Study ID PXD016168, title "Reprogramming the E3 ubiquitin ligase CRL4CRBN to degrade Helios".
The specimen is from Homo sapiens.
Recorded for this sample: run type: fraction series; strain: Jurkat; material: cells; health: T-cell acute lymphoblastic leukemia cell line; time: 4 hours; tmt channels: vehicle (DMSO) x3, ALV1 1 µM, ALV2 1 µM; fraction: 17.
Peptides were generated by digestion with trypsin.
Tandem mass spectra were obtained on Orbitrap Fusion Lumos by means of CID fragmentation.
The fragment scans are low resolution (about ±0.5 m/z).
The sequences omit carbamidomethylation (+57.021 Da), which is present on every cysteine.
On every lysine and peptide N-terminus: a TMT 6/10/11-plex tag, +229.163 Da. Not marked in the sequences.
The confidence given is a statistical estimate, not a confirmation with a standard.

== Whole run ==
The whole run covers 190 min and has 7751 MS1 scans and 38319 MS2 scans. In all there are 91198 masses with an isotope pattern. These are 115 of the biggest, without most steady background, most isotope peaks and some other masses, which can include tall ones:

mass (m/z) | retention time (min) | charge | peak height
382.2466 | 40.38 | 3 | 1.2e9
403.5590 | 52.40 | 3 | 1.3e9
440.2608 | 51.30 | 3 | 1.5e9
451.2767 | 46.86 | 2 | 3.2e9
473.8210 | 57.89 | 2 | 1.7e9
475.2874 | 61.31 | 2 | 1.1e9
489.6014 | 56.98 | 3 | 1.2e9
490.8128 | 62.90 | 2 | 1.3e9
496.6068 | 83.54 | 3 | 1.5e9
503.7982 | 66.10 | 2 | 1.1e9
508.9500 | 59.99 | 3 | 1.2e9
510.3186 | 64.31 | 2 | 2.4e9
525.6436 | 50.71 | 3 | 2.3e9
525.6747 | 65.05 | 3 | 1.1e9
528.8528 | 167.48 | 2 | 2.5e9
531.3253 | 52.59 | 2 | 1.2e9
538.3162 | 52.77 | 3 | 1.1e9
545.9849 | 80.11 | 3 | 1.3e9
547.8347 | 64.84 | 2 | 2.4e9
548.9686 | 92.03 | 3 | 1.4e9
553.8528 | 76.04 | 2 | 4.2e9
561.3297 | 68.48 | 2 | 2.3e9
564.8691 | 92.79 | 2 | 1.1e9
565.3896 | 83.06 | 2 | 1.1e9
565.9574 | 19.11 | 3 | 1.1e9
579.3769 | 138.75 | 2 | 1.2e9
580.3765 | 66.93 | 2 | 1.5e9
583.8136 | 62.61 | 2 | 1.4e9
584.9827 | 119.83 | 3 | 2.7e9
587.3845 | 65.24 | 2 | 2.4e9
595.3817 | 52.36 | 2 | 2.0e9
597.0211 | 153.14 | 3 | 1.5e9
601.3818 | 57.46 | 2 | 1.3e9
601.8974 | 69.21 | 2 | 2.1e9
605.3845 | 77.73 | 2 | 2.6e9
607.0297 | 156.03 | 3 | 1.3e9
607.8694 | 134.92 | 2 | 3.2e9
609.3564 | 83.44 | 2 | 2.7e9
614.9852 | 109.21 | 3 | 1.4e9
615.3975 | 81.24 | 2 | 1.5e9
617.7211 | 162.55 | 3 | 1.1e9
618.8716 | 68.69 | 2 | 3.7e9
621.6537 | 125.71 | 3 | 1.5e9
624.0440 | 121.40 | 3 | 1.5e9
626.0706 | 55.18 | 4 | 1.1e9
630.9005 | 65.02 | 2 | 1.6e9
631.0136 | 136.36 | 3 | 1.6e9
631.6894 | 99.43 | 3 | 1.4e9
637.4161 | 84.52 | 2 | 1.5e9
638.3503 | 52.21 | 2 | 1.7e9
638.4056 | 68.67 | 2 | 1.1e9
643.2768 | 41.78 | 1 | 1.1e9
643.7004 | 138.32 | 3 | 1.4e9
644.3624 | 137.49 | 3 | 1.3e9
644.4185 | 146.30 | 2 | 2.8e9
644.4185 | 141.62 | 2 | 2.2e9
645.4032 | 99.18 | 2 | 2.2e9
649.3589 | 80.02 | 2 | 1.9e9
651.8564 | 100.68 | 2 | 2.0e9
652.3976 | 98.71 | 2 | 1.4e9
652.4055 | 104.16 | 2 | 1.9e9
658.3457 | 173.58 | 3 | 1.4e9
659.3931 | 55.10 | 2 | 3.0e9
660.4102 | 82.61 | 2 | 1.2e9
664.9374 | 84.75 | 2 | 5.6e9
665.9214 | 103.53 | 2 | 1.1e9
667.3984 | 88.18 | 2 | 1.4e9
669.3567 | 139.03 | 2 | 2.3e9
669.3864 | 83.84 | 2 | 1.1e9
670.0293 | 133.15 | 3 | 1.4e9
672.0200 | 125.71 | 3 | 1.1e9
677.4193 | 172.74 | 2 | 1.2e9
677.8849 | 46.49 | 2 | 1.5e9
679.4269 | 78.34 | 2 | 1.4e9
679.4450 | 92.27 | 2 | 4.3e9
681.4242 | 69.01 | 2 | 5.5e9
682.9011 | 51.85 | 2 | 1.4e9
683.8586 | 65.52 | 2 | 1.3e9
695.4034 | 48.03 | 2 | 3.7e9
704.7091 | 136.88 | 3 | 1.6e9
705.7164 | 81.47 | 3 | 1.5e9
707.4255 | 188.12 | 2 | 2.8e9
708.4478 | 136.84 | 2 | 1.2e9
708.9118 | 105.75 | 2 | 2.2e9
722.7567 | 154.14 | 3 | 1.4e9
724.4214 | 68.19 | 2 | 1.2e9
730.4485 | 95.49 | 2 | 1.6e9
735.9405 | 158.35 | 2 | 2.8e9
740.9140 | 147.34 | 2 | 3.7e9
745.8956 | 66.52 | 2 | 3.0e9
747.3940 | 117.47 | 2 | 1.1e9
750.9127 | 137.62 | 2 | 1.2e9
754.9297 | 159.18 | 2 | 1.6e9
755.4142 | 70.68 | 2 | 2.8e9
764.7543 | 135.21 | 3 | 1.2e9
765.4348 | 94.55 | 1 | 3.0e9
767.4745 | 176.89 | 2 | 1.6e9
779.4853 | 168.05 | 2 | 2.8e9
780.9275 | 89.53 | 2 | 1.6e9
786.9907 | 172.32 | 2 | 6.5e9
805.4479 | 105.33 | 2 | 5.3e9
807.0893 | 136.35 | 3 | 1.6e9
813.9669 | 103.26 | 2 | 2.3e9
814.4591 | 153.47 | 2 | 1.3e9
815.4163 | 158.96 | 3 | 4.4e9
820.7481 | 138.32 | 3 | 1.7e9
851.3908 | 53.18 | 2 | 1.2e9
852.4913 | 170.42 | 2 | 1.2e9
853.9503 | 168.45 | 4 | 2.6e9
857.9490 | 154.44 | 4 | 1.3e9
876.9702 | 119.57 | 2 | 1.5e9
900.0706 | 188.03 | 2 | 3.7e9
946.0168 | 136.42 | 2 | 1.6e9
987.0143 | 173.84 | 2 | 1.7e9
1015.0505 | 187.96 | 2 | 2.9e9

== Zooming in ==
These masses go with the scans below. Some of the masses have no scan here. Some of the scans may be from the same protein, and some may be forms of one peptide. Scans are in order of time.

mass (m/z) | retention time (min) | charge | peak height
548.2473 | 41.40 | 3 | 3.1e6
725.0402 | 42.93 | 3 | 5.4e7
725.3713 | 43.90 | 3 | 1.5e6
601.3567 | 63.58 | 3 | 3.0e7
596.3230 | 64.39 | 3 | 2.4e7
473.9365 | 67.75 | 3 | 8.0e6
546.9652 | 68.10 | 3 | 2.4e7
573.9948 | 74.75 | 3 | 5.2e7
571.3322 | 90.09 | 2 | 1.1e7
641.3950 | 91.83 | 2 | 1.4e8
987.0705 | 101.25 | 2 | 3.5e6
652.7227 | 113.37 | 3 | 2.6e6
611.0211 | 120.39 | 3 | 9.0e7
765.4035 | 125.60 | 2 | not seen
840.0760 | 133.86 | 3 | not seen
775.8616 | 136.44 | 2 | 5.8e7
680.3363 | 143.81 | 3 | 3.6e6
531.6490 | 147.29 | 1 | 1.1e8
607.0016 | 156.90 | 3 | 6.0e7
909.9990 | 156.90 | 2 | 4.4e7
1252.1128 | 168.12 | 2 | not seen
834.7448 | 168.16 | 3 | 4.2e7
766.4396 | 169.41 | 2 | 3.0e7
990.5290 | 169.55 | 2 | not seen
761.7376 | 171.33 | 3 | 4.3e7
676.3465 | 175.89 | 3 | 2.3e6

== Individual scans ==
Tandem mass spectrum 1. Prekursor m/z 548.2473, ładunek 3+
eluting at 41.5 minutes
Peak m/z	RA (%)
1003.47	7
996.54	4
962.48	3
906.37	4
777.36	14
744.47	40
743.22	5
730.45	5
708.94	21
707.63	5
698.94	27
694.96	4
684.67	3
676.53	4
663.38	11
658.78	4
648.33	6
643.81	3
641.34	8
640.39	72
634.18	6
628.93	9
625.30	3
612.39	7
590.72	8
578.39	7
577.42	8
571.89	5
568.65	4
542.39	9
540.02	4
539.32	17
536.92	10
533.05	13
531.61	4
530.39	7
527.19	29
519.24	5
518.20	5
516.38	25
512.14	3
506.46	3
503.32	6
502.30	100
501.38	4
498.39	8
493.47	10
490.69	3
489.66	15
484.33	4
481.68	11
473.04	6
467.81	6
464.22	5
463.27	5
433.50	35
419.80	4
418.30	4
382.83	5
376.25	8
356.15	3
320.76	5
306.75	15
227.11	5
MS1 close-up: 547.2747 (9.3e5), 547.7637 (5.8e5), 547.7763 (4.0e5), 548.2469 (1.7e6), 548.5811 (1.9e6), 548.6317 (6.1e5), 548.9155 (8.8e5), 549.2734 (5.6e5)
ID: SWHPEEFNCAH (confident)
Source protein: PDZ and LIM domain protein 5 (PDLIM5, Q96HC4)
What each peak is:
227.11	y2
433.50	b5^2
493.47	y8-H2O^2
498.39	b6^2
502.30	y8^2
542.39	p-H2O^3
571.89	b7^2
612.39	a3
628.93	b8^2
640.39	b3
641.34	b3 M+1
648.33	y5
708.94	b9^2
744.47	b10^2
777.36	y6
906.37	y7
1003.47	y8

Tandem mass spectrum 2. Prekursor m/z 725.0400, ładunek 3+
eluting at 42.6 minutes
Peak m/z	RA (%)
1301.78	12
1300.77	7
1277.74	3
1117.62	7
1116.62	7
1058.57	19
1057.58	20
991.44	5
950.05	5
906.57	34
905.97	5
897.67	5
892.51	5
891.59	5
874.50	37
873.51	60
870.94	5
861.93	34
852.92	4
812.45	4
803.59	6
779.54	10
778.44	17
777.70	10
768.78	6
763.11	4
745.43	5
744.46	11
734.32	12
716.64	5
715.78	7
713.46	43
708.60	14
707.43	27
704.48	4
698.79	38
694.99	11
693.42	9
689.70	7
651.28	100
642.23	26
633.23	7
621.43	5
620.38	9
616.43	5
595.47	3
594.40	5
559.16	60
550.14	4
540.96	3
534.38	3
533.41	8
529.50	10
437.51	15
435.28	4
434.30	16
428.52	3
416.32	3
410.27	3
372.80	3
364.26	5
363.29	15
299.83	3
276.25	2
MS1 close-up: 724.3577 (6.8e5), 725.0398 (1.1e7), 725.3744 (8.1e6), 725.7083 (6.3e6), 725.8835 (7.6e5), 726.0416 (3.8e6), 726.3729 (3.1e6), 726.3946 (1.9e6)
ID: ANNSQEPSPQLASSVASTR (confident)
Source protein: PDZ and LIM domain protein 5 (PDLIM5, Q96HC4)
What each peak is:
276.25	y2
363.29	y3
364.26	y3 M+1
416.32	y4-H2O
434.30	y4
435.28	y4 M+1
437.51	y9-H2O^2 or b6^2
529.50	b3 or b8^2
533.41	y5
534.38	y5 M+1
559.16	y11^2
616.43	b4
620.38	y6
621.43	y6 M+1
642.23	b10^2 or y13-H2O^2
651.28	y13^2
698.79	b11^2
707.43	y7
708.60	y7 M+1
734.32	b12^2
744.46	b5
745.43	b5 M+1
777.70	b13^2
778.44	y8
873.51	b6
874.50	b6 M+1
891.59	y9
905.97	b16^2
1057.58	b8
1116.62	y11
1300.77	y13

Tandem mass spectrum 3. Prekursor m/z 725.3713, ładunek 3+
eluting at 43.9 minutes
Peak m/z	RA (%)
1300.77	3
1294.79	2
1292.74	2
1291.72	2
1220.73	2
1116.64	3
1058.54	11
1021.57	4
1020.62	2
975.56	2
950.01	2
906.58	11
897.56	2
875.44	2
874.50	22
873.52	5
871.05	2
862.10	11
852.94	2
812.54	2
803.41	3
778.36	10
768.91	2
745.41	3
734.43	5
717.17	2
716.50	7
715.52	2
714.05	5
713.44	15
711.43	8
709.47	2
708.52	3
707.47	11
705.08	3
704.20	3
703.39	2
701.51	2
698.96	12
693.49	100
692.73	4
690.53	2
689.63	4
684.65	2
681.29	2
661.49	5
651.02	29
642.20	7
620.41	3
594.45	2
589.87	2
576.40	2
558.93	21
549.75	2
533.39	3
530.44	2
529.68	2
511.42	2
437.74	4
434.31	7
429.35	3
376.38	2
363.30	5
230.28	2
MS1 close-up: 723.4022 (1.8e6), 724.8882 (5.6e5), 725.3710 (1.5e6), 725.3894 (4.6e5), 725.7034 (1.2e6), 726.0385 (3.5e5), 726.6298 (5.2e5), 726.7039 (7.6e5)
Against scan 2, this peptide measures about 0.99 Da heavier. Recurring here: that scan's y4, y5, y6, y7, y11, y11^2, y13 and y13^2.
ID: ANN[+0.9840]SQEPSPQLASSVASTR (possible); alternatively AN[+0.9840]NSQEPSPQLASSVASTR (possible)
Same sequence; the site is what is uncertain.
Source protein: PDZ and LIM domain protein 5 (PDLIM5, Q96HC4)
What each peak is for the first candidate:
363.30	y3
434.31	y4
533.39	y5
558.93	y11^2
620.41	y6
651.02	y13^2
698.96	b11^2
707.47	y7
708.52	y7 M+1
715.52	y14^2
734.43	b12^2
745.41	b5
778.36	y8 or b13^2
812.54	b14-H2O^2
862.10	b15-H2O^2
871.05	b15^2
873.52	y9-H2O
874.50	b6
875.44	b6 M+1
906.58	b16^2
1058.54	b8
1116.64	y11
1300.77	y13

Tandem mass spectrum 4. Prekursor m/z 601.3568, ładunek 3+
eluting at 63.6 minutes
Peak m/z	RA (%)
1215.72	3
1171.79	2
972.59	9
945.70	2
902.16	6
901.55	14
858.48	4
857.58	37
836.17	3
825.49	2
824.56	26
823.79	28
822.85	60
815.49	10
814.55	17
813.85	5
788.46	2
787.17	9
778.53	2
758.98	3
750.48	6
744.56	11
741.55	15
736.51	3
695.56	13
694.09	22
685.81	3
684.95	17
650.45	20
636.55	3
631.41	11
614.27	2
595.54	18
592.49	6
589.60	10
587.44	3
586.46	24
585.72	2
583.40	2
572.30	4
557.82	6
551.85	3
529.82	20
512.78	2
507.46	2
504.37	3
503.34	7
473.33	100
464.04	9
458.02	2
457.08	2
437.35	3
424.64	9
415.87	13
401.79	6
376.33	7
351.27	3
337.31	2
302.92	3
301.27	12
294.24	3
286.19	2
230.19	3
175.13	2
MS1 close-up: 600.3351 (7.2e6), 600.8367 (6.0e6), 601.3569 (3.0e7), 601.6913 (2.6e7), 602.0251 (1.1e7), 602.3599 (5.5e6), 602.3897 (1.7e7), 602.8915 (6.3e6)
ID: KNEDLLQSIQR (confident)
Source protein: Janus kinase and microtubule-interacting protein 1 (JAKMIP1, Q96N16)
What each peak is:
175.13	y1
286.19	y2-NH3
294.24	b1^2
351.27	b2^2
415.87	b3^2
473.33	b4^2
503.34	y4
504.37	y4 M+1
529.82	b5^2
586.46	b6^2
595.54	p-H2O^3
631.41	y5
650.45	b7^2
684.95	b8-H2O^2
694.09	b8^2
741.55	b9-H2O^2
744.56	y6
750.48	b9^2
814.55	b10^2
857.58	y7
858.48	y7 M+1
972.59	y8
1171.79	b6
1215.72	y10

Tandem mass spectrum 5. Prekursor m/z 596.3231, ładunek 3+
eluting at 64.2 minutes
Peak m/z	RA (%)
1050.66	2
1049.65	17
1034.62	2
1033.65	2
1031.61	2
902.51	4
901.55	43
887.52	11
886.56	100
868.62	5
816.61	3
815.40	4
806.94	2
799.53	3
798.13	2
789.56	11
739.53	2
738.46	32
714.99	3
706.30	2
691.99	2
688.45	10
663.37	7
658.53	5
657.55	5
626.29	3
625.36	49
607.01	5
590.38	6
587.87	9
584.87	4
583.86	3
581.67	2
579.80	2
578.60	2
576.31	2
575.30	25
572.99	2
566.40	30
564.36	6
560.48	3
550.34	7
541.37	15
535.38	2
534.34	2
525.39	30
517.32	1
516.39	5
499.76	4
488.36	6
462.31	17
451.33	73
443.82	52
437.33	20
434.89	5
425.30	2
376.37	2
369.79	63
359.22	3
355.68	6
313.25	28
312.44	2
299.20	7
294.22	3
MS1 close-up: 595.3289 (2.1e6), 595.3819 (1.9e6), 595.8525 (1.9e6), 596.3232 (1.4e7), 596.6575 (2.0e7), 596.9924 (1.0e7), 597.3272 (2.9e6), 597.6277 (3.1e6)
ID: EEHIYPTIIGTER (confident)
Source protein: Pseudouridylate synthase 1 homolog (PUS1, Q9Y606)
What each peak is:
313.25	b3^2
359.22	b1
369.79	b4^2
443.82	y8^2
451.33	b5^2
462.31	y4
488.36	b2
499.76	b6^2
525.39	y9^2
541.37	b7-H2O^2
550.34	b7^2
575.30	y5
576.31	y5 M+1
607.01	b8^2
625.36	b3
626.29	b3 M+1
663.37	b9^2
688.45	y6
714.99	y12^2
738.46	b4
739.53	b4 M+1
789.56	y7
886.56	y8
887.52	y8 M+1
901.55	b5
902.51	b5 M+1
1031.61	y9-H2O
1049.65	y9
1050.66	y9 M+1

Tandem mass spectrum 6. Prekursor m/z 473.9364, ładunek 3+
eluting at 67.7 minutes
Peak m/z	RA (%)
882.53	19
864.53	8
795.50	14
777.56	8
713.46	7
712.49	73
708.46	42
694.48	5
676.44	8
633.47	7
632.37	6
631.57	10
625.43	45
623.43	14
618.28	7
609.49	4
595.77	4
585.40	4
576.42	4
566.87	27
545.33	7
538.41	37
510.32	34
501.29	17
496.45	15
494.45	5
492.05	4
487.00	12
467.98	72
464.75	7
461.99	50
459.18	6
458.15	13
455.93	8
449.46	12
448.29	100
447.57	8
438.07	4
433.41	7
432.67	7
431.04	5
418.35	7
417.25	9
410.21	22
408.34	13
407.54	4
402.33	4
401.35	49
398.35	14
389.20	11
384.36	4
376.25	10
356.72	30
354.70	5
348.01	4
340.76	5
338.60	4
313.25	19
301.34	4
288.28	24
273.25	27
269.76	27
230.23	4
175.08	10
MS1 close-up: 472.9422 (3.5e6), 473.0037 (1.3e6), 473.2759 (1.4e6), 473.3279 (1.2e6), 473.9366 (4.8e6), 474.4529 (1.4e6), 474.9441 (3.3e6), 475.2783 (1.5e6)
ID: AFPYSSHLIR (confident)
Source protein: Zinc finger protein 267 (ZNF267, Q14586)
What each peak is:
175.08	y1
269.76	y4^2
273.25	a1
288.28	y2
301.34	b1
313.25	y5^2
356.72	y6^2
384.36	y3-NH3
398.35	b5^2
401.35	y3
402.33	y3 M+1
448.29	b2
449.46	b2 M+1
467.98	p-H2O^3
487.00	y8^2
501.29	b7-H2O^2
510.32	b7^2
538.41	y4
545.33	b3
566.87	b8^2
623.43	b9^2
625.43	y5
694.48	y6-H2O
708.46	b4
712.49	y6
713.46	y6 M+1
795.50	b5
864.53	b6-H2O
882.53	b6

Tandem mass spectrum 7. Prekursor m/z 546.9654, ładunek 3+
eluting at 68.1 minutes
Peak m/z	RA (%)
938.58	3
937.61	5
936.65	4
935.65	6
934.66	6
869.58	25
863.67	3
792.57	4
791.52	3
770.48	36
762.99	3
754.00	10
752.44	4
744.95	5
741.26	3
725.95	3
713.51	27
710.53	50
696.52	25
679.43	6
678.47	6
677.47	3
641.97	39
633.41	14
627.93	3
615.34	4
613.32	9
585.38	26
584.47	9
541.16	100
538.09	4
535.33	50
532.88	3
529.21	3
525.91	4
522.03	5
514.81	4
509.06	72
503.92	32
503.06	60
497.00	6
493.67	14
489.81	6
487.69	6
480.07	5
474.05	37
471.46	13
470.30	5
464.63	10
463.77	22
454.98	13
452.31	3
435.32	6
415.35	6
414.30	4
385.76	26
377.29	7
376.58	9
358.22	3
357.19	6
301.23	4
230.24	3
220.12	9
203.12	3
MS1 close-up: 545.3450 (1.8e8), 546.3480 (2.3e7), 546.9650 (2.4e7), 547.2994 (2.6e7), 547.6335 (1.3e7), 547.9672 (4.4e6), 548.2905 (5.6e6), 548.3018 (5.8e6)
ID: QILEGVHYLHSN (confident)
Source protein: Mitogen-activated protein kinase kinase kinase 2 (MAP3K2, Q9Y2U5)
What each peak is:
203.12	y2-NH3
220.12	y2
357.19	y3
385.76	y6^2
452.31	y4-H2O
454.98	y8-H2O^2
463.77	y8^2
470.30	y4
471.46	b2
474.05	b10^3
503.06	b11^3
541.16	p-H2O^3
584.47	b3
615.34	y5-H2O
633.41	y5
696.52	b4-NH3
710.53	b10^2
713.51	b4
754.00	b11^2
770.48	b5 or y6
869.58	b6 or y7

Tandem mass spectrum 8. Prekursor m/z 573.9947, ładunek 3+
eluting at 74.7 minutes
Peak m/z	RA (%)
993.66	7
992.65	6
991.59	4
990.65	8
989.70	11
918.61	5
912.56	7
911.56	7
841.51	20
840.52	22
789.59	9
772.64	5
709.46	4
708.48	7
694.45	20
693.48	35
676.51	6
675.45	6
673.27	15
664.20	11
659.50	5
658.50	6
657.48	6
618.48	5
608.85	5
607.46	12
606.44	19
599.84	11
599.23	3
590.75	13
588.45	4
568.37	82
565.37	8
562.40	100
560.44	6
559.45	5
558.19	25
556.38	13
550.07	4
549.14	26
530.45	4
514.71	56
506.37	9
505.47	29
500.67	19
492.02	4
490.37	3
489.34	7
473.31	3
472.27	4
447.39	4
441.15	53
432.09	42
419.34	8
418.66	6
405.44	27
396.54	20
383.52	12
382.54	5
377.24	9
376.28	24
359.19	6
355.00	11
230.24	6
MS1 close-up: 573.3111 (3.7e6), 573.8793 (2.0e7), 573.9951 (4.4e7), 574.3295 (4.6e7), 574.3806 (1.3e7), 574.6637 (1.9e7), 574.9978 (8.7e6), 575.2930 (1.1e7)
ID: ILDHTAFSTEK (confident)
Source protein: Zinc finger protein 639 (ZNF639, Q9UID6)
What each peak is:
355.00	b4^2
376.28	y1
377.24	y1 M+1
396.54	b5-H2O^2
405.44	b5^2
432.09	b6-H2O^2
441.15	b6^2
505.47	y2 or b7-H2O^2
514.71	b7^2
549.14	b8-H2O^2
558.19	b8^2
568.37	p-H2O^3
588.45	y3-H2O
606.44	y3
673.27	b10^2
675.45	y4-H2O
693.48	y4
694.45	y4 M+1
708.48	b4
709.46	b4 M+1
840.52	y5
911.56	y6

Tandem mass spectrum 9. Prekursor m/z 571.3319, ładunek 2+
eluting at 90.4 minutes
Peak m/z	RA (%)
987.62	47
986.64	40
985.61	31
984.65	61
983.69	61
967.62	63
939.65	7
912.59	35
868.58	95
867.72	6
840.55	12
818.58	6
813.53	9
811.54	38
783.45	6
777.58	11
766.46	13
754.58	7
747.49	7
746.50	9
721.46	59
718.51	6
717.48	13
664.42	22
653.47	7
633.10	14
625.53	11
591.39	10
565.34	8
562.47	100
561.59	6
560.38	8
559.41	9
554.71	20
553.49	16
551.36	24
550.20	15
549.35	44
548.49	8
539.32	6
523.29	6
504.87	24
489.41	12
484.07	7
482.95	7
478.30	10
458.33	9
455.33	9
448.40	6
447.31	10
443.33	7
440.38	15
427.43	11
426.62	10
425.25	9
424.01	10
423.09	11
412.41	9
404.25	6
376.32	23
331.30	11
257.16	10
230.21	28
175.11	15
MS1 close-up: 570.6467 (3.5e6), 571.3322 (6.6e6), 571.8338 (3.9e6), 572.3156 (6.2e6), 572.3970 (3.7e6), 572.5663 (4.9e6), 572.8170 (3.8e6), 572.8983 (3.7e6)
ID: TGYLGFVR (confident)
Source protein: Disco-interacting protein 2 homolog B (DIP2B, Q9P265)
What each peak is:
175.11	y1
257.16	y2-NH3
331.30	b1
404.25	y3-NH3
478.30	y4
523.29	a3
551.36	b3
562.47	p-H2O^2
591.39	y5
664.42	b4
721.46	b5
754.58	y6
811.54	y7
840.55	a6
868.58	b6
939.65	a7
967.62	b7

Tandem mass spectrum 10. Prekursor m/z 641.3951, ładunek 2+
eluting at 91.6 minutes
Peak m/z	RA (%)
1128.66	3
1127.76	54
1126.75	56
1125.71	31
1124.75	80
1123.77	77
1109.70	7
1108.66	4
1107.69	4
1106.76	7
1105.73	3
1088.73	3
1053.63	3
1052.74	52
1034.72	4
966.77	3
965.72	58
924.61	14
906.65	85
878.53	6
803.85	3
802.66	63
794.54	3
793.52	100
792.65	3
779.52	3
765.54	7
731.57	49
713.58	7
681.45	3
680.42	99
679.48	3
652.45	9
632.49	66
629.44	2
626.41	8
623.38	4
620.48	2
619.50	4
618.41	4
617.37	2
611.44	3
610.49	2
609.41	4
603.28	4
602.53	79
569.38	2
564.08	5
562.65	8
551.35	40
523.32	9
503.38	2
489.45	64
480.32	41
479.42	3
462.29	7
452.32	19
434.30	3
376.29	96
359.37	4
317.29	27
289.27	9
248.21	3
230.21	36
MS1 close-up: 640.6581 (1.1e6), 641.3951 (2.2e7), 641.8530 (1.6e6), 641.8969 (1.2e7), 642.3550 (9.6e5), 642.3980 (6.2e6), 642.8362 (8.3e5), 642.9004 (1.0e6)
ID: SYAELIK (confident)
Source protein: Ubiquitin carboxyl-terminal hydrolase 15 (USP15, Q9Y4E8)
What each peak is:
289.27	a1
317.29	b1
359.37	y1-NH3
376.29	y1
452.32	a2
462.29	b2-H2O
480.32	b2
489.45	y2
523.32	a3
551.35	b3
602.53	y3
632.49	p-H2O^2
652.45	a4
680.42	b4
681.45	b4 M+1
713.58	y4-H2O
731.57	y4
765.54	a5
793.52	b5
794.54	b5 M+1
802.66	y5
803.85	y5 M+1
906.65	b6
965.72	y6
966.77	y6 M+1

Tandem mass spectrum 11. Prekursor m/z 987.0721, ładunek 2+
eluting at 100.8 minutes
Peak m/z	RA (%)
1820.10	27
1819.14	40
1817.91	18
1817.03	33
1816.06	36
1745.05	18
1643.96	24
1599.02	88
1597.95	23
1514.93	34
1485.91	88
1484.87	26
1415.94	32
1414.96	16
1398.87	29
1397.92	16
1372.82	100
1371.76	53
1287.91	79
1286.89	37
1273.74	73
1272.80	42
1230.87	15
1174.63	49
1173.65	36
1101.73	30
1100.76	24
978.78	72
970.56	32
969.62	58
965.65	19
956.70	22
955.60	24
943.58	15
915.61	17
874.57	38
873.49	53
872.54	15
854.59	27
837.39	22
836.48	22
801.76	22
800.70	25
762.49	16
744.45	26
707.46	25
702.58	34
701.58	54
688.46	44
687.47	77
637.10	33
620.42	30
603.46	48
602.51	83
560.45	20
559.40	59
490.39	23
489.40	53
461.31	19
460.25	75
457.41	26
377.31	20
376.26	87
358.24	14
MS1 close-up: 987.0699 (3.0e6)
ID: TEVQGEDGQVVLIK (confident)
Source protein: DNA-directed RNA polymerase III subunit RPC4 (POLR3D, P05423)
What each peak is:
358.24	y1-H2O
376.26	y1
377.31	y1 M+1
460.25	b2
461.31	b2 M+1
489.40	y2
490.39	y2 M+1
559.40	b3
560.45	b3 M+1
602.51	y3
687.47	b4
688.46	b4 M+1
701.58	y4
744.45	b5
800.70	y5
873.49	b6
874.57	b6 M+1
1100.76	y8
1173.65	b9
1272.80	b10
1286.89	y10
1371.76	b11
1397.92	y11-NH3
1414.96	y11
1484.87	b12
1597.95	b13

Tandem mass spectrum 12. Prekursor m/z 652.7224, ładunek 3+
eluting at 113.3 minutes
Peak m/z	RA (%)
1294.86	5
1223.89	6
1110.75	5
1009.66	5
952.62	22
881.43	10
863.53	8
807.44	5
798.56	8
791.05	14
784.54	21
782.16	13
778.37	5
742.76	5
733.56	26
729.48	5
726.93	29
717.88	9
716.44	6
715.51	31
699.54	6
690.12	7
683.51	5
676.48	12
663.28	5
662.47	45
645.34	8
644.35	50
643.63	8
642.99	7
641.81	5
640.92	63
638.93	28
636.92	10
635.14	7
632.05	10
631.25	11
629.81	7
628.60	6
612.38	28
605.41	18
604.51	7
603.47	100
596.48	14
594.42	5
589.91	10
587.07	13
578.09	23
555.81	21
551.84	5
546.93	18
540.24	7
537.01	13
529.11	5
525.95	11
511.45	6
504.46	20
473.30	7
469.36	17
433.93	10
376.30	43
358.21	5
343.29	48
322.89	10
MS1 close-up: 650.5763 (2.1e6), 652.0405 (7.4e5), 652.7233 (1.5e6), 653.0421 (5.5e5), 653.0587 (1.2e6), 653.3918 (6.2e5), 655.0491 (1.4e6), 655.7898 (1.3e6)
ID: IPGVSTPQTLAGTQK (confident)
Source protein: MAX gene-associated protein (MGA, Q8IWI9)
What each peak is:
343.29	b1
376.30	y1
469.36	a3
504.46	y2
546.93	b9-H2O^2
555.81	b9^2
578.09	y9-H2O^2
587.07	y9^2
596.48	b4
603.47	b10-H2O^2
605.41	y3
612.38	b10^2
628.60	y10-H2O^2
638.93	b11-H2O^2
662.47	y4
663.28	y4 M+1
676.48	b12^2
683.51	b5
715.51	y5-H2O
717.88	b13-H2O^2
726.93	b13^2
733.56	y5
782.16	b14-H2O^2
784.54	b6
791.05	b14^2
798.56	y14-H2O^2
807.44	y14^2
863.53	b7-H2O
1009.66	b8
1110.75	b9
1223.89	b10
1294.86	b11

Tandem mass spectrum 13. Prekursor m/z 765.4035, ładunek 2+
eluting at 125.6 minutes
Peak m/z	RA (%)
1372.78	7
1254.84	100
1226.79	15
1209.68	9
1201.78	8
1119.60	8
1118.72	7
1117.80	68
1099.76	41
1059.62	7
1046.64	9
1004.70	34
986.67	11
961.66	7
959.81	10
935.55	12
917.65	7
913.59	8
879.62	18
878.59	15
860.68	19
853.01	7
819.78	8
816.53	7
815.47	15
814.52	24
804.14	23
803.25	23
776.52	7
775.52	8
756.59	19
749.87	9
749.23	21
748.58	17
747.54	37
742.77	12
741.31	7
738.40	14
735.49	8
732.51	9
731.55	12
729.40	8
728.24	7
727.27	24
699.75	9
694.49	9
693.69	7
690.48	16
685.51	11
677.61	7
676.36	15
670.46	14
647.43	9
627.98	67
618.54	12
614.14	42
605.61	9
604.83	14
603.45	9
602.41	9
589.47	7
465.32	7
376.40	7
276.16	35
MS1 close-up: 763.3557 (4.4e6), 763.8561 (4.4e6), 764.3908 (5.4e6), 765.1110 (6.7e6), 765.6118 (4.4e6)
ID: QLFLEGSLHPC (confident)
Source protein: Disco-interacting protein 2 homolog B (DIP2B, Q9P265) (or a close relative)
What each peak is:
276.16	y2
618.54	b3
627.98	b9^2
670.46	y6
731.55	b4
756.59	p-H2O^2
860.68	b5
917.65	b6
986.67	b7-H2O
1004.70	b7
1059.62	y9
1099.76	b8-H2O
1117.80	b8
1118.72	b8 M+1
1226.79	a9
1254.84	b9

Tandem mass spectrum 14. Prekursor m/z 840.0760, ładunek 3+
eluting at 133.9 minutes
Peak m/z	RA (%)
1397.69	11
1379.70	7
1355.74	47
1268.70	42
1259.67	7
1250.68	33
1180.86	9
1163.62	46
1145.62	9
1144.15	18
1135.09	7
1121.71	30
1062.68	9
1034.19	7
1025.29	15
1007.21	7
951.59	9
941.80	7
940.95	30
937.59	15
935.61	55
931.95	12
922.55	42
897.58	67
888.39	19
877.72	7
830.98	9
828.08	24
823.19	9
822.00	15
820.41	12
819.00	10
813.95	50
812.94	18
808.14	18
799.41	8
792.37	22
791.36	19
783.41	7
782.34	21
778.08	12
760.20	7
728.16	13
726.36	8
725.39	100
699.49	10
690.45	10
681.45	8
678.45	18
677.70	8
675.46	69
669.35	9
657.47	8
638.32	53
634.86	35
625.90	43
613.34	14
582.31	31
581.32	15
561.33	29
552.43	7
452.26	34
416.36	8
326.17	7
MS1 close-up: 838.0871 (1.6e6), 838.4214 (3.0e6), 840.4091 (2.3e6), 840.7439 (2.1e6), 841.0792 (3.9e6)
ID: SVTGTPYWM[+15.9949]SPEVISGEGYGR (confident)
Source protein: Mitogen-activated protein kinase kinase kinase 2 (MAP3K2, Q9Y2U5) (or a close relative)
What each peak is:
416.36	b2
452.26	y4
581.32	y5
582.31	y11^2
625.90	y12^2
634.86	b9^2
638.32	y6
657.47	b5-H2O
669.35	b10-H2O^2
675.46	b5
678.45	b10^2
690.45	y13-H2O^2
699.49	y13^2
725.39	y7
726.36	y7 M+1
791.36	b12^2
792.37	y14^2
820.41	y8-H2O
897.58	b14^2
922.55	y16^2
931.95	b15-H2O^2
935.61	b7
937.59	y9
940.95	b15^2
1025.29	b17-H2O^2
1034.19	b17^2
1062.68	b18^2
1121.71	b8
1135.09	b19-H2O^2
1144.15	b19^2
1145.62	y11-H2O
1163.62	y11
1250.68	y12
1268.70	b9
1355.74	b10
1379.70	y13-H2O
1397.69	y13

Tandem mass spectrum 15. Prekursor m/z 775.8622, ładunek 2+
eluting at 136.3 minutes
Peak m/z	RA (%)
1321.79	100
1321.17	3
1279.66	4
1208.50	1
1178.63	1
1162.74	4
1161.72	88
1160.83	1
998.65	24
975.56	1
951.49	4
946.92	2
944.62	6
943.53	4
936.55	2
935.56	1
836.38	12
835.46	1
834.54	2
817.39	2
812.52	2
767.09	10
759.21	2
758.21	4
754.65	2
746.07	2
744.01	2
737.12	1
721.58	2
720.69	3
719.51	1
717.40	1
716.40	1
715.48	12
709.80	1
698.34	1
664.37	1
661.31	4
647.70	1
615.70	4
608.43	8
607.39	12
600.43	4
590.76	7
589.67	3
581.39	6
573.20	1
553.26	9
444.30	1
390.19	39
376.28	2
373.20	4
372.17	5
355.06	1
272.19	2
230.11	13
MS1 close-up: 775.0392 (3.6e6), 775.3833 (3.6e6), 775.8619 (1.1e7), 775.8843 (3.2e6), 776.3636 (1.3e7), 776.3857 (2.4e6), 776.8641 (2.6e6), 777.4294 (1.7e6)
ID: LGAEDPWYCPN (confident)
Source protein: Ubiquitin carboxyl-terminal hydrolase 15 (USP15, Q9Y4E8)
What each peak is:
230.11	y2
372.17	y3-H2O
390.19	y3
553.26	y4
600.43	b4
715.48	b5
716.40	b5 M+1
767.09	p-H2O^2
812.52	b6
836.38	y6
951.49	y7
998.65	b7
1161.72	b8
1162.74	b8 M+1
1321.79	b9

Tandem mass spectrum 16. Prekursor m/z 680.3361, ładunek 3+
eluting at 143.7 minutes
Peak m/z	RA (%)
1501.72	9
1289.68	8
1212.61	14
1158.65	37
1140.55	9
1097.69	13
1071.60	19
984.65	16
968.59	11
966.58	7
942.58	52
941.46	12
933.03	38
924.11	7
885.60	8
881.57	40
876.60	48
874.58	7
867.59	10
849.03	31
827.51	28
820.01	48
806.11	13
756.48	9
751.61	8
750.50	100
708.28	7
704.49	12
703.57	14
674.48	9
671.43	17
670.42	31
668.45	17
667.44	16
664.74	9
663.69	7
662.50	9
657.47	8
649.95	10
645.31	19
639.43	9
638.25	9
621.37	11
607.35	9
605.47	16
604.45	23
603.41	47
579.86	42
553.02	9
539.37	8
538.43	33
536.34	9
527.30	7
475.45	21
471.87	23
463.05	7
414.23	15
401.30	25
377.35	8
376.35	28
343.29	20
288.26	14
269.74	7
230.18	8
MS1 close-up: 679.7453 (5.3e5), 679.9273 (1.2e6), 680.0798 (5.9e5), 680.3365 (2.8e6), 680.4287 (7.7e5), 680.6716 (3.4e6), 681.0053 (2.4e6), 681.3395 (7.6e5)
ID: IPYFMSEDCEHLIR (confident)
Source protein: Serine/threonine-protein kinase SIK2 (SIK2, Q9H0K1)
What each peak is:
269.74	y4^2
288.26	y2
343.29	b1
401.30	y3
414.23	y6^2
463.05	y7-H2O^2
471.87	y7^2
527.30	y8-H2O^2
536.34	y8^2
538.43	y4
539.37	y4 M+1
579.86	y9^2
603.41	b3
604.45	b3 M+1
645.31	y10^2
667.44	y5
674.48	p-H2O^3
750.50	b4
820.01	b11^2
827.51	y6
849.03	y13^2
867.59	b12-H2O^2
876.60	b12^2
881.57	b5
924.11	b13-H2O^2
933.03	b13^2
942.58	y7
968.59	b6
1071.60	y8
1097.69	b7
1140.55	y9-H2O
1158.65	y9
1212.61	b8
1289.68	y10
1501.72	b10

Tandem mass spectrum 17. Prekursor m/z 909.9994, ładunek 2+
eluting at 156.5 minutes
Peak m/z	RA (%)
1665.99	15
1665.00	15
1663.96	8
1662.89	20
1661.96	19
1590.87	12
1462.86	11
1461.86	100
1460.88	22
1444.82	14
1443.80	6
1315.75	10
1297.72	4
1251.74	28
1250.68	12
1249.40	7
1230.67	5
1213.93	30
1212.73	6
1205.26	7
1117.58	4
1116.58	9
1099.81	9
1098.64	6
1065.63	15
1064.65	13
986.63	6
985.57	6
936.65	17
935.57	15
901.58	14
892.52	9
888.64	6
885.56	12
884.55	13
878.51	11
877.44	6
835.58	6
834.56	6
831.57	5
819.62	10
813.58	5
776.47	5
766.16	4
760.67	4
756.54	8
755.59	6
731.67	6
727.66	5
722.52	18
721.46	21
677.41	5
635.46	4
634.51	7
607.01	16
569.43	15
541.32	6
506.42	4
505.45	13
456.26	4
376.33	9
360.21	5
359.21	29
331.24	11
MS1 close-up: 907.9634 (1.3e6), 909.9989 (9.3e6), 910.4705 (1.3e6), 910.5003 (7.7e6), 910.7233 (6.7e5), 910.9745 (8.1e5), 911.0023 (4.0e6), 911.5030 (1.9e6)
ID: EPIWETLSEEK (confident)
Source protein: Small ribosomal subunit protein uS10m (MRPS10, P82664)
What each peak is:
331.24	a1
359.21	b1
360.21	b1 M+1
376.33	y1
456.26	b2
505.45	y2
506.42	y2 M+1
541.32	a3
569.43	b3
634.51	y3
721.46	y4
755.59	b4
834.56	y5
884.55	b5
935.57	y6
985.57	b6
1064.65	y7
1098.64	b7
1250.68	y8
1297.72	b9-NH3
1460.88	y10

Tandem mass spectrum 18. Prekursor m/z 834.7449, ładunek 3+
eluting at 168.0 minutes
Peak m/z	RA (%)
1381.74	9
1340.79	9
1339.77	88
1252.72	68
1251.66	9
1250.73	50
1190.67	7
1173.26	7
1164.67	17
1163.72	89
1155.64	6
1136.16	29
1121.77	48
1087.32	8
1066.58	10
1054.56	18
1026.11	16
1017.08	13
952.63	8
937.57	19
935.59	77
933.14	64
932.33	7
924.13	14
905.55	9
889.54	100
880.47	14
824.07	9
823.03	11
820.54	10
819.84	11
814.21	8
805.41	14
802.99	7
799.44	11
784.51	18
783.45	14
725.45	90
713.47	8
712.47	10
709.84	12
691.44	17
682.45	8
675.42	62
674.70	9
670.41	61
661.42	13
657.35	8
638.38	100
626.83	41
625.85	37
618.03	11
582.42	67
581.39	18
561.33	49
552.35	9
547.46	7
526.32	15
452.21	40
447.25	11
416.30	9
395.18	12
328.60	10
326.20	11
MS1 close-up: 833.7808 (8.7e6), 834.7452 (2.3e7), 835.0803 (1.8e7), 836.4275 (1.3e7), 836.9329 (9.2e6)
Against scan 14, this peptide measures about 15.99 Da lighter. Recurring here: that scan's y5, y6, y7, y9, y11, y11^2, y12 and y12^2. Shifted by that mass, divided by the ion's charge: that scan's b9 to 1252.72, b10 to 1339.77, b10^2 to 670.41, b12^2 to 783.45, b14^2 to 889.54.
ID: SVTGTPYWMSPEVISGEGYGR (confident)
Source protein: Mitogen-activated protein kinase kinase kinase 2 (MAP3K2, Q9Y2U5) (or a close relative)
What each peak is:
395.18	y3
416.30	b2
452.21	y4
581.39	y5
582.42	y11^2
625.85	y12^2
638.38	y6
661.42	b10-H2O^2
670.41	b10^2
675.42	b5
682.45	y13-H2O^2
691.44	y13^2
725.45	y7
783.45	b12^2
784.51	y14^2
820.54	y8-H2O
889.54	b14^2
905.55	y16-H2O^2
924.13	b15-H2O^2
933.14	b15^2
935.59	b7
937.57	y9
952.63	b16-H2O^2
1017.08	b17-H2O^2
1026.11	b17^2
1054.56	b18^2
1066.58	y10
1121.77	b8
1136.16	b19^2
1155.64	b20-H2O^2
1163.72	y11
1250.73	y12
1251.66	y12 M+1
1252.72	b9
1339.77	b10
1340.79	b10 M+1
1381.74	y13

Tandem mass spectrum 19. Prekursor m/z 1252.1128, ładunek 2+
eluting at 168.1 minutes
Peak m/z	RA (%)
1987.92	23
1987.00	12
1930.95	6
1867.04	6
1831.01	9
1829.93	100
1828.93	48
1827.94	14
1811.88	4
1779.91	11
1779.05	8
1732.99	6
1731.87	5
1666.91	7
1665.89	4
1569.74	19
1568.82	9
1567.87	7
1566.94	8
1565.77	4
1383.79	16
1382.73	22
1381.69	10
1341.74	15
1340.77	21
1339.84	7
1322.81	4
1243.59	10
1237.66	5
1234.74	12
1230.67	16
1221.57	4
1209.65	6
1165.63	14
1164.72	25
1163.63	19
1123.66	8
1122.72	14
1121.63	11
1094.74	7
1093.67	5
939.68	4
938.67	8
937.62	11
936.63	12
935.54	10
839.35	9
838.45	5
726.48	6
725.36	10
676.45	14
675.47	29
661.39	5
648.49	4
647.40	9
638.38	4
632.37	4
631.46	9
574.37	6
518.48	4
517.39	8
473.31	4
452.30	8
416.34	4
ID: SVTGTPYWMSPEVISGEGYGR selected as M+1 (confident)
Source protein: Mitogen-activated protein kinase kinase kinase 2 (MAP3K2, Q9Y2U5) (or a close relative)
What each peak is:
416.34	b2
452.30	y4
517.39	b3
574.37	b4
638.38	y6
647.40	a5
675.47	b5
676.45	b5 M+1
725.36	y7
726.48	y7 M+1
838.45	y8
935.54	b7
1121.63	b8
1163.63	y11
1234.74	b9-H2O
1339.84	b10
1381.69	y13
1565.77	b12
1827.94	y16

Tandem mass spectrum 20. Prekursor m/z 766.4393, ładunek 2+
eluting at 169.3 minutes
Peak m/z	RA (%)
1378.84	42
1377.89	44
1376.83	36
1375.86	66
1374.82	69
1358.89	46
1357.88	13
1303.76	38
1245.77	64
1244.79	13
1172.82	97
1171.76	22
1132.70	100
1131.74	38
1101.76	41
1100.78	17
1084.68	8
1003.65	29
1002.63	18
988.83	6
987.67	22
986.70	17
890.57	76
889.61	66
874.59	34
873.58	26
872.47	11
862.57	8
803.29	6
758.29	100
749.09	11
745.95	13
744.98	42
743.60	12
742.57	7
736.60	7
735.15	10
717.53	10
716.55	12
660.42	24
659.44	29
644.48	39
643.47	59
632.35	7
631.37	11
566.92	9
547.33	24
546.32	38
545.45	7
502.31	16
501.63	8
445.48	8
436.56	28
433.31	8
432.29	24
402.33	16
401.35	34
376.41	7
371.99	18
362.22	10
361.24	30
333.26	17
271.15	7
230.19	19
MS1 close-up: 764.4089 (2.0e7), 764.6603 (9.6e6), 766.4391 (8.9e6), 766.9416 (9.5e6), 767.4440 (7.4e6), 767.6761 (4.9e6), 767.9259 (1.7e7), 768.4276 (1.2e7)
ID: MANLTELELIR (confident)
Source protein: Volume-regulated anion channel subunit LRRC8A (LRRC8A, Q8IWT6)
What each peak is:
271.15	y2-NH3
333.26	a1
361.24	b1
362.22	b1 M+1
401.35	y3
432.29	b2
433.31	b2 M+1
546.32	b3
631.37	a4
643.47	y5
659.44	b4
742.57	b5-H2O
758.29	p-NH3^2
872.47	b6-NH3
873.58	y7
889.61	b6
986.70	y8
1002.63	b7
1100.78	y9
1131.74	b8
1171.76	y10
1244.79	b9
1357.88	b10

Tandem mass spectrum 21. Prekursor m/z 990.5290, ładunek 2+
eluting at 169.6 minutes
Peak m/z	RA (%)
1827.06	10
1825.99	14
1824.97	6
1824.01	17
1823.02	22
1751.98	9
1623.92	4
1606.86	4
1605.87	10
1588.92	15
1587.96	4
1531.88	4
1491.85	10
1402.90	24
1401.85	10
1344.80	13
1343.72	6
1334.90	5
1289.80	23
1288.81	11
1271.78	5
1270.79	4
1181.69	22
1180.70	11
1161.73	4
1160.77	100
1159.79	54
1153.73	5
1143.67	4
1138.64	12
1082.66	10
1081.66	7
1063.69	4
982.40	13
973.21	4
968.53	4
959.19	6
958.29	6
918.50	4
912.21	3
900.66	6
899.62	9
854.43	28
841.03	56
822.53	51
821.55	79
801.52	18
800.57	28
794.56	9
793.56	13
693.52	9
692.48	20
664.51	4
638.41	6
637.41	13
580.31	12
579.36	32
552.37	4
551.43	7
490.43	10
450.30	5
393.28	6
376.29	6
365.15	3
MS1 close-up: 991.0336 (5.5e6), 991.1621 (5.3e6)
ID: YGELEPYVYFNK (confident)
Source protein: Sideroflexin-2 (SFXN2, Q96NB2)
What each peak is:
376.29	y1
393.28	b1
450.30	b2
490.43	y2
551.43	a3
579.36	b3
580.31	b3 M+1
637.41	y3
638.41	y3 M+1
664.51	a4
692.48	b4
693.52	b4 M+1
793.56	a5
800.57	y4
801.52	y4 M+1
821.55	b5
822.53	b5 M+1
899.62	y5
918.50	b6
982.40	p-NH3^2
1063.69	b7-H2O
1081.66	b7
1159.79	y7
1180.70	b8
1270.79	y8-H2O
1271.78	y8-NH3
1288.81	y8
1343.72	b9
1401.85	y9
1587.96	y11

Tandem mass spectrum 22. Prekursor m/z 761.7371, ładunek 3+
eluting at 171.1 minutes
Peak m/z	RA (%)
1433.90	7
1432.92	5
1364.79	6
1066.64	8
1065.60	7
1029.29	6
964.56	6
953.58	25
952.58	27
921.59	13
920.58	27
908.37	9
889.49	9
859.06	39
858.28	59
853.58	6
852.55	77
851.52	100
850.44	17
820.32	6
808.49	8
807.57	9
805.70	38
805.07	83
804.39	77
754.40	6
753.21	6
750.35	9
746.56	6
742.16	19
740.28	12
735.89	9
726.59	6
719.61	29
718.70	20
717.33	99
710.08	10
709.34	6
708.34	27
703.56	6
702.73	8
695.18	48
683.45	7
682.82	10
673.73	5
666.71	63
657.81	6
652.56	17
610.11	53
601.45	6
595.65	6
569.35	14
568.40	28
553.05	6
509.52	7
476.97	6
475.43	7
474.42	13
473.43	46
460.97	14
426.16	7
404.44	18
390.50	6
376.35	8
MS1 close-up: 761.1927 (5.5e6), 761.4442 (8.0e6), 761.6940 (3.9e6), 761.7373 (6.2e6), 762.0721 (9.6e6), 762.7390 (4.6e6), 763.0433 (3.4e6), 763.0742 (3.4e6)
ID: REYEIPSNLTPADVFFR (confident)
Source protein: Nuclear pore complex protein Nup133 (NUP133, Q8WUM0)
What each peak is:
404.44	b4^2
460.97	b5^2
476.97	y8^2
509.52	b6^2
553.05	b7^2
568.40	y4
569.35	y4 M+1
610.11	b8^2
666.71	b9^2
682.82	y12^2
683.45	y5
708.34	b10-H2O^2 or b10-NH3^2
717.33	b10^2
807.57	b4
851.52	y7
858.28	b13^2
908.37	b14^2
920.58	b5
921.59	b5 M+1
952.58	y8
1065.60	y9
1432.92	b10

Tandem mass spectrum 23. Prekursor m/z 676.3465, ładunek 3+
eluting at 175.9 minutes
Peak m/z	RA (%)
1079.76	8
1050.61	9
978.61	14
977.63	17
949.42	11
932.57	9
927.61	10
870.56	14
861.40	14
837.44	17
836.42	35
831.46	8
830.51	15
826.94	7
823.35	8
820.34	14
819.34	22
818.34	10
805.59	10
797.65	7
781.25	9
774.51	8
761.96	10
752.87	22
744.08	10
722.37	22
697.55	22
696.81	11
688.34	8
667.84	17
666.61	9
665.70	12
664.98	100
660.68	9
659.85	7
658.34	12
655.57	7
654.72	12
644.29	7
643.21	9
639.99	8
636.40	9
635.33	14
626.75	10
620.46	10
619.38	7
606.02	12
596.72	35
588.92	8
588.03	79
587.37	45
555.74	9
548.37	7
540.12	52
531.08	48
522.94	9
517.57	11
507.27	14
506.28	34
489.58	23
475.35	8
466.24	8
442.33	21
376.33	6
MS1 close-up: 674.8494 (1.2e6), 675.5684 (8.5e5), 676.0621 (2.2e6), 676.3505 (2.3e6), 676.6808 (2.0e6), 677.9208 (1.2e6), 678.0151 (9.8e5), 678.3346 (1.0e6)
ID: VLPSFGFTLNSEGCNR (confident)
Source protein: Sentrin-specific protease 2 (SENP2, Q9HC62)
What each peak is:
442.33	b2
466.24	y8-H2O^2
475.35	y8^2
506.28	y4
507.27	y4 M+1
531.08	b8-H2O^2
540.12	b8^2
587.37	b9-H2O^2
596.72	b9^2
635.33	y5
722.37	y6
818.34	y7-H2O
819.34	y7-NH3
820.34	y7-NH3 M+1
830.51	b6
831.46	b6 M+1
836.42	y7
837.44	y7 M+1
949.42	y8
977.63	b7
1050.61	y9

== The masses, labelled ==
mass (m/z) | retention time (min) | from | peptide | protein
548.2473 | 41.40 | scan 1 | SWHPEEFNCAH | PDLIM5
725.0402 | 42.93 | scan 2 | ANNSQEPSPQLASSVASTR | PDLIM5
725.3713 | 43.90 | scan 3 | ANN[+0.9840]SQEPSPQLASSVASTR (site uncertain) | PDLIM5
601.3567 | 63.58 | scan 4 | KNEDLLQSIQR | JAKMIP1
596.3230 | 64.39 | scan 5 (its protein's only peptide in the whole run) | EEHIYPTIIGTER | PUS1 (rests on one peptide)
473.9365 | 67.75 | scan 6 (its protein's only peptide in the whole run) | AFPYSSHLIR | ZNF267 (rests on one peptide)
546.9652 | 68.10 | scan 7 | QILEGVHYLHSN | MAP3K2
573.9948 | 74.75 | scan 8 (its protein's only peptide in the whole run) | ILDHTAFSTEK | ZNF639 (rests on one peptide)
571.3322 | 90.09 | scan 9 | TGYLGFVR | DIP2B
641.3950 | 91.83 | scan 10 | SYAELIK | USP15
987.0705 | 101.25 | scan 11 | TEVQGEDGQVVLIK | POLR3D
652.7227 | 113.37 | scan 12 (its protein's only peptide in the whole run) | IPGVSTPQTLAGTQK | MGA (rests on one peptide)
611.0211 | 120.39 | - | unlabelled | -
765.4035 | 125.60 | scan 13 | QLFLEGSLHPC | DIP2B (or a close relative)
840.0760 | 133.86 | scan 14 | SVTGTPYWM[+15.9949]SPEVISGEGYGR | MAP3K2 (or a close relative)
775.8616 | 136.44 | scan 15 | LGAEDPWYCPN | USP15
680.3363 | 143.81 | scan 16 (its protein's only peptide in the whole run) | IPYFMSEDCEHLIR | SIK2 (rests on one peptide)
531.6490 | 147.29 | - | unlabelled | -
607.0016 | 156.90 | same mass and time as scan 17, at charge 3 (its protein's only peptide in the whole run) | EPIWETLSEEK | MRPS10 (rests on one peptide)
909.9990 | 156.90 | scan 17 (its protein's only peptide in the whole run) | EPIWETLSEEK | MRPS10 (rests on one peptide)
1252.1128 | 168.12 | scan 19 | SVTGTPYWMSPEVISGEGYGR selected as M+1 | MAP3K2 (or a close relative)
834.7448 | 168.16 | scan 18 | SVTGTPYWMSPEVISGEGYGR | MAP3K2 (or a close relative)
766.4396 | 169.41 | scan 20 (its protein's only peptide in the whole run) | MANLTELELIR | LRRC8A (rests on one peptide)
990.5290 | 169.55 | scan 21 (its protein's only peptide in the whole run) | YGELEPYVYFNK | SFXN2 (rests on one peptide)
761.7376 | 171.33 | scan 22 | REYEIPSNLTPADVFFR | NUP133
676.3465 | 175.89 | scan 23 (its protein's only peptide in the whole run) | VLPSFGFTLNSEGCNR | SENP2 (rests on one peptide)

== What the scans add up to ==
- Scans 1, 2 and 3: 2 peptides of PDZ and LIM domain protein 5 (PDLIM5, Q96HC4). These scans cover residues 306-324 and 438-448 of its 596 residues.
- Scans 7, 14, 18 and 19: 2 peptides of Mitogen-activated protein kinase kinase kinase 2 (MAP3K2, Q9Y2U5). These scans cover residues 466-477 and 520-540 of its 619 residues. 1 of the peptides could also come from a close relative.
- Scans 9 and 13: 2 peptides of Disco-interacting protein 2 homolog B (DIP2B, Q9P265). These scans cover residues 919-929 and 1435-1442 of its 1576 residues. 1 of the peptides could also come from a close relative.
- Scans 10 and 15: 2 peptides of Ubiquitin carboxyl-terminal hydrolase 15 (USP15, Q9Y4E8). These scans cover residues 341-347 and 801-811 of its 981 residues.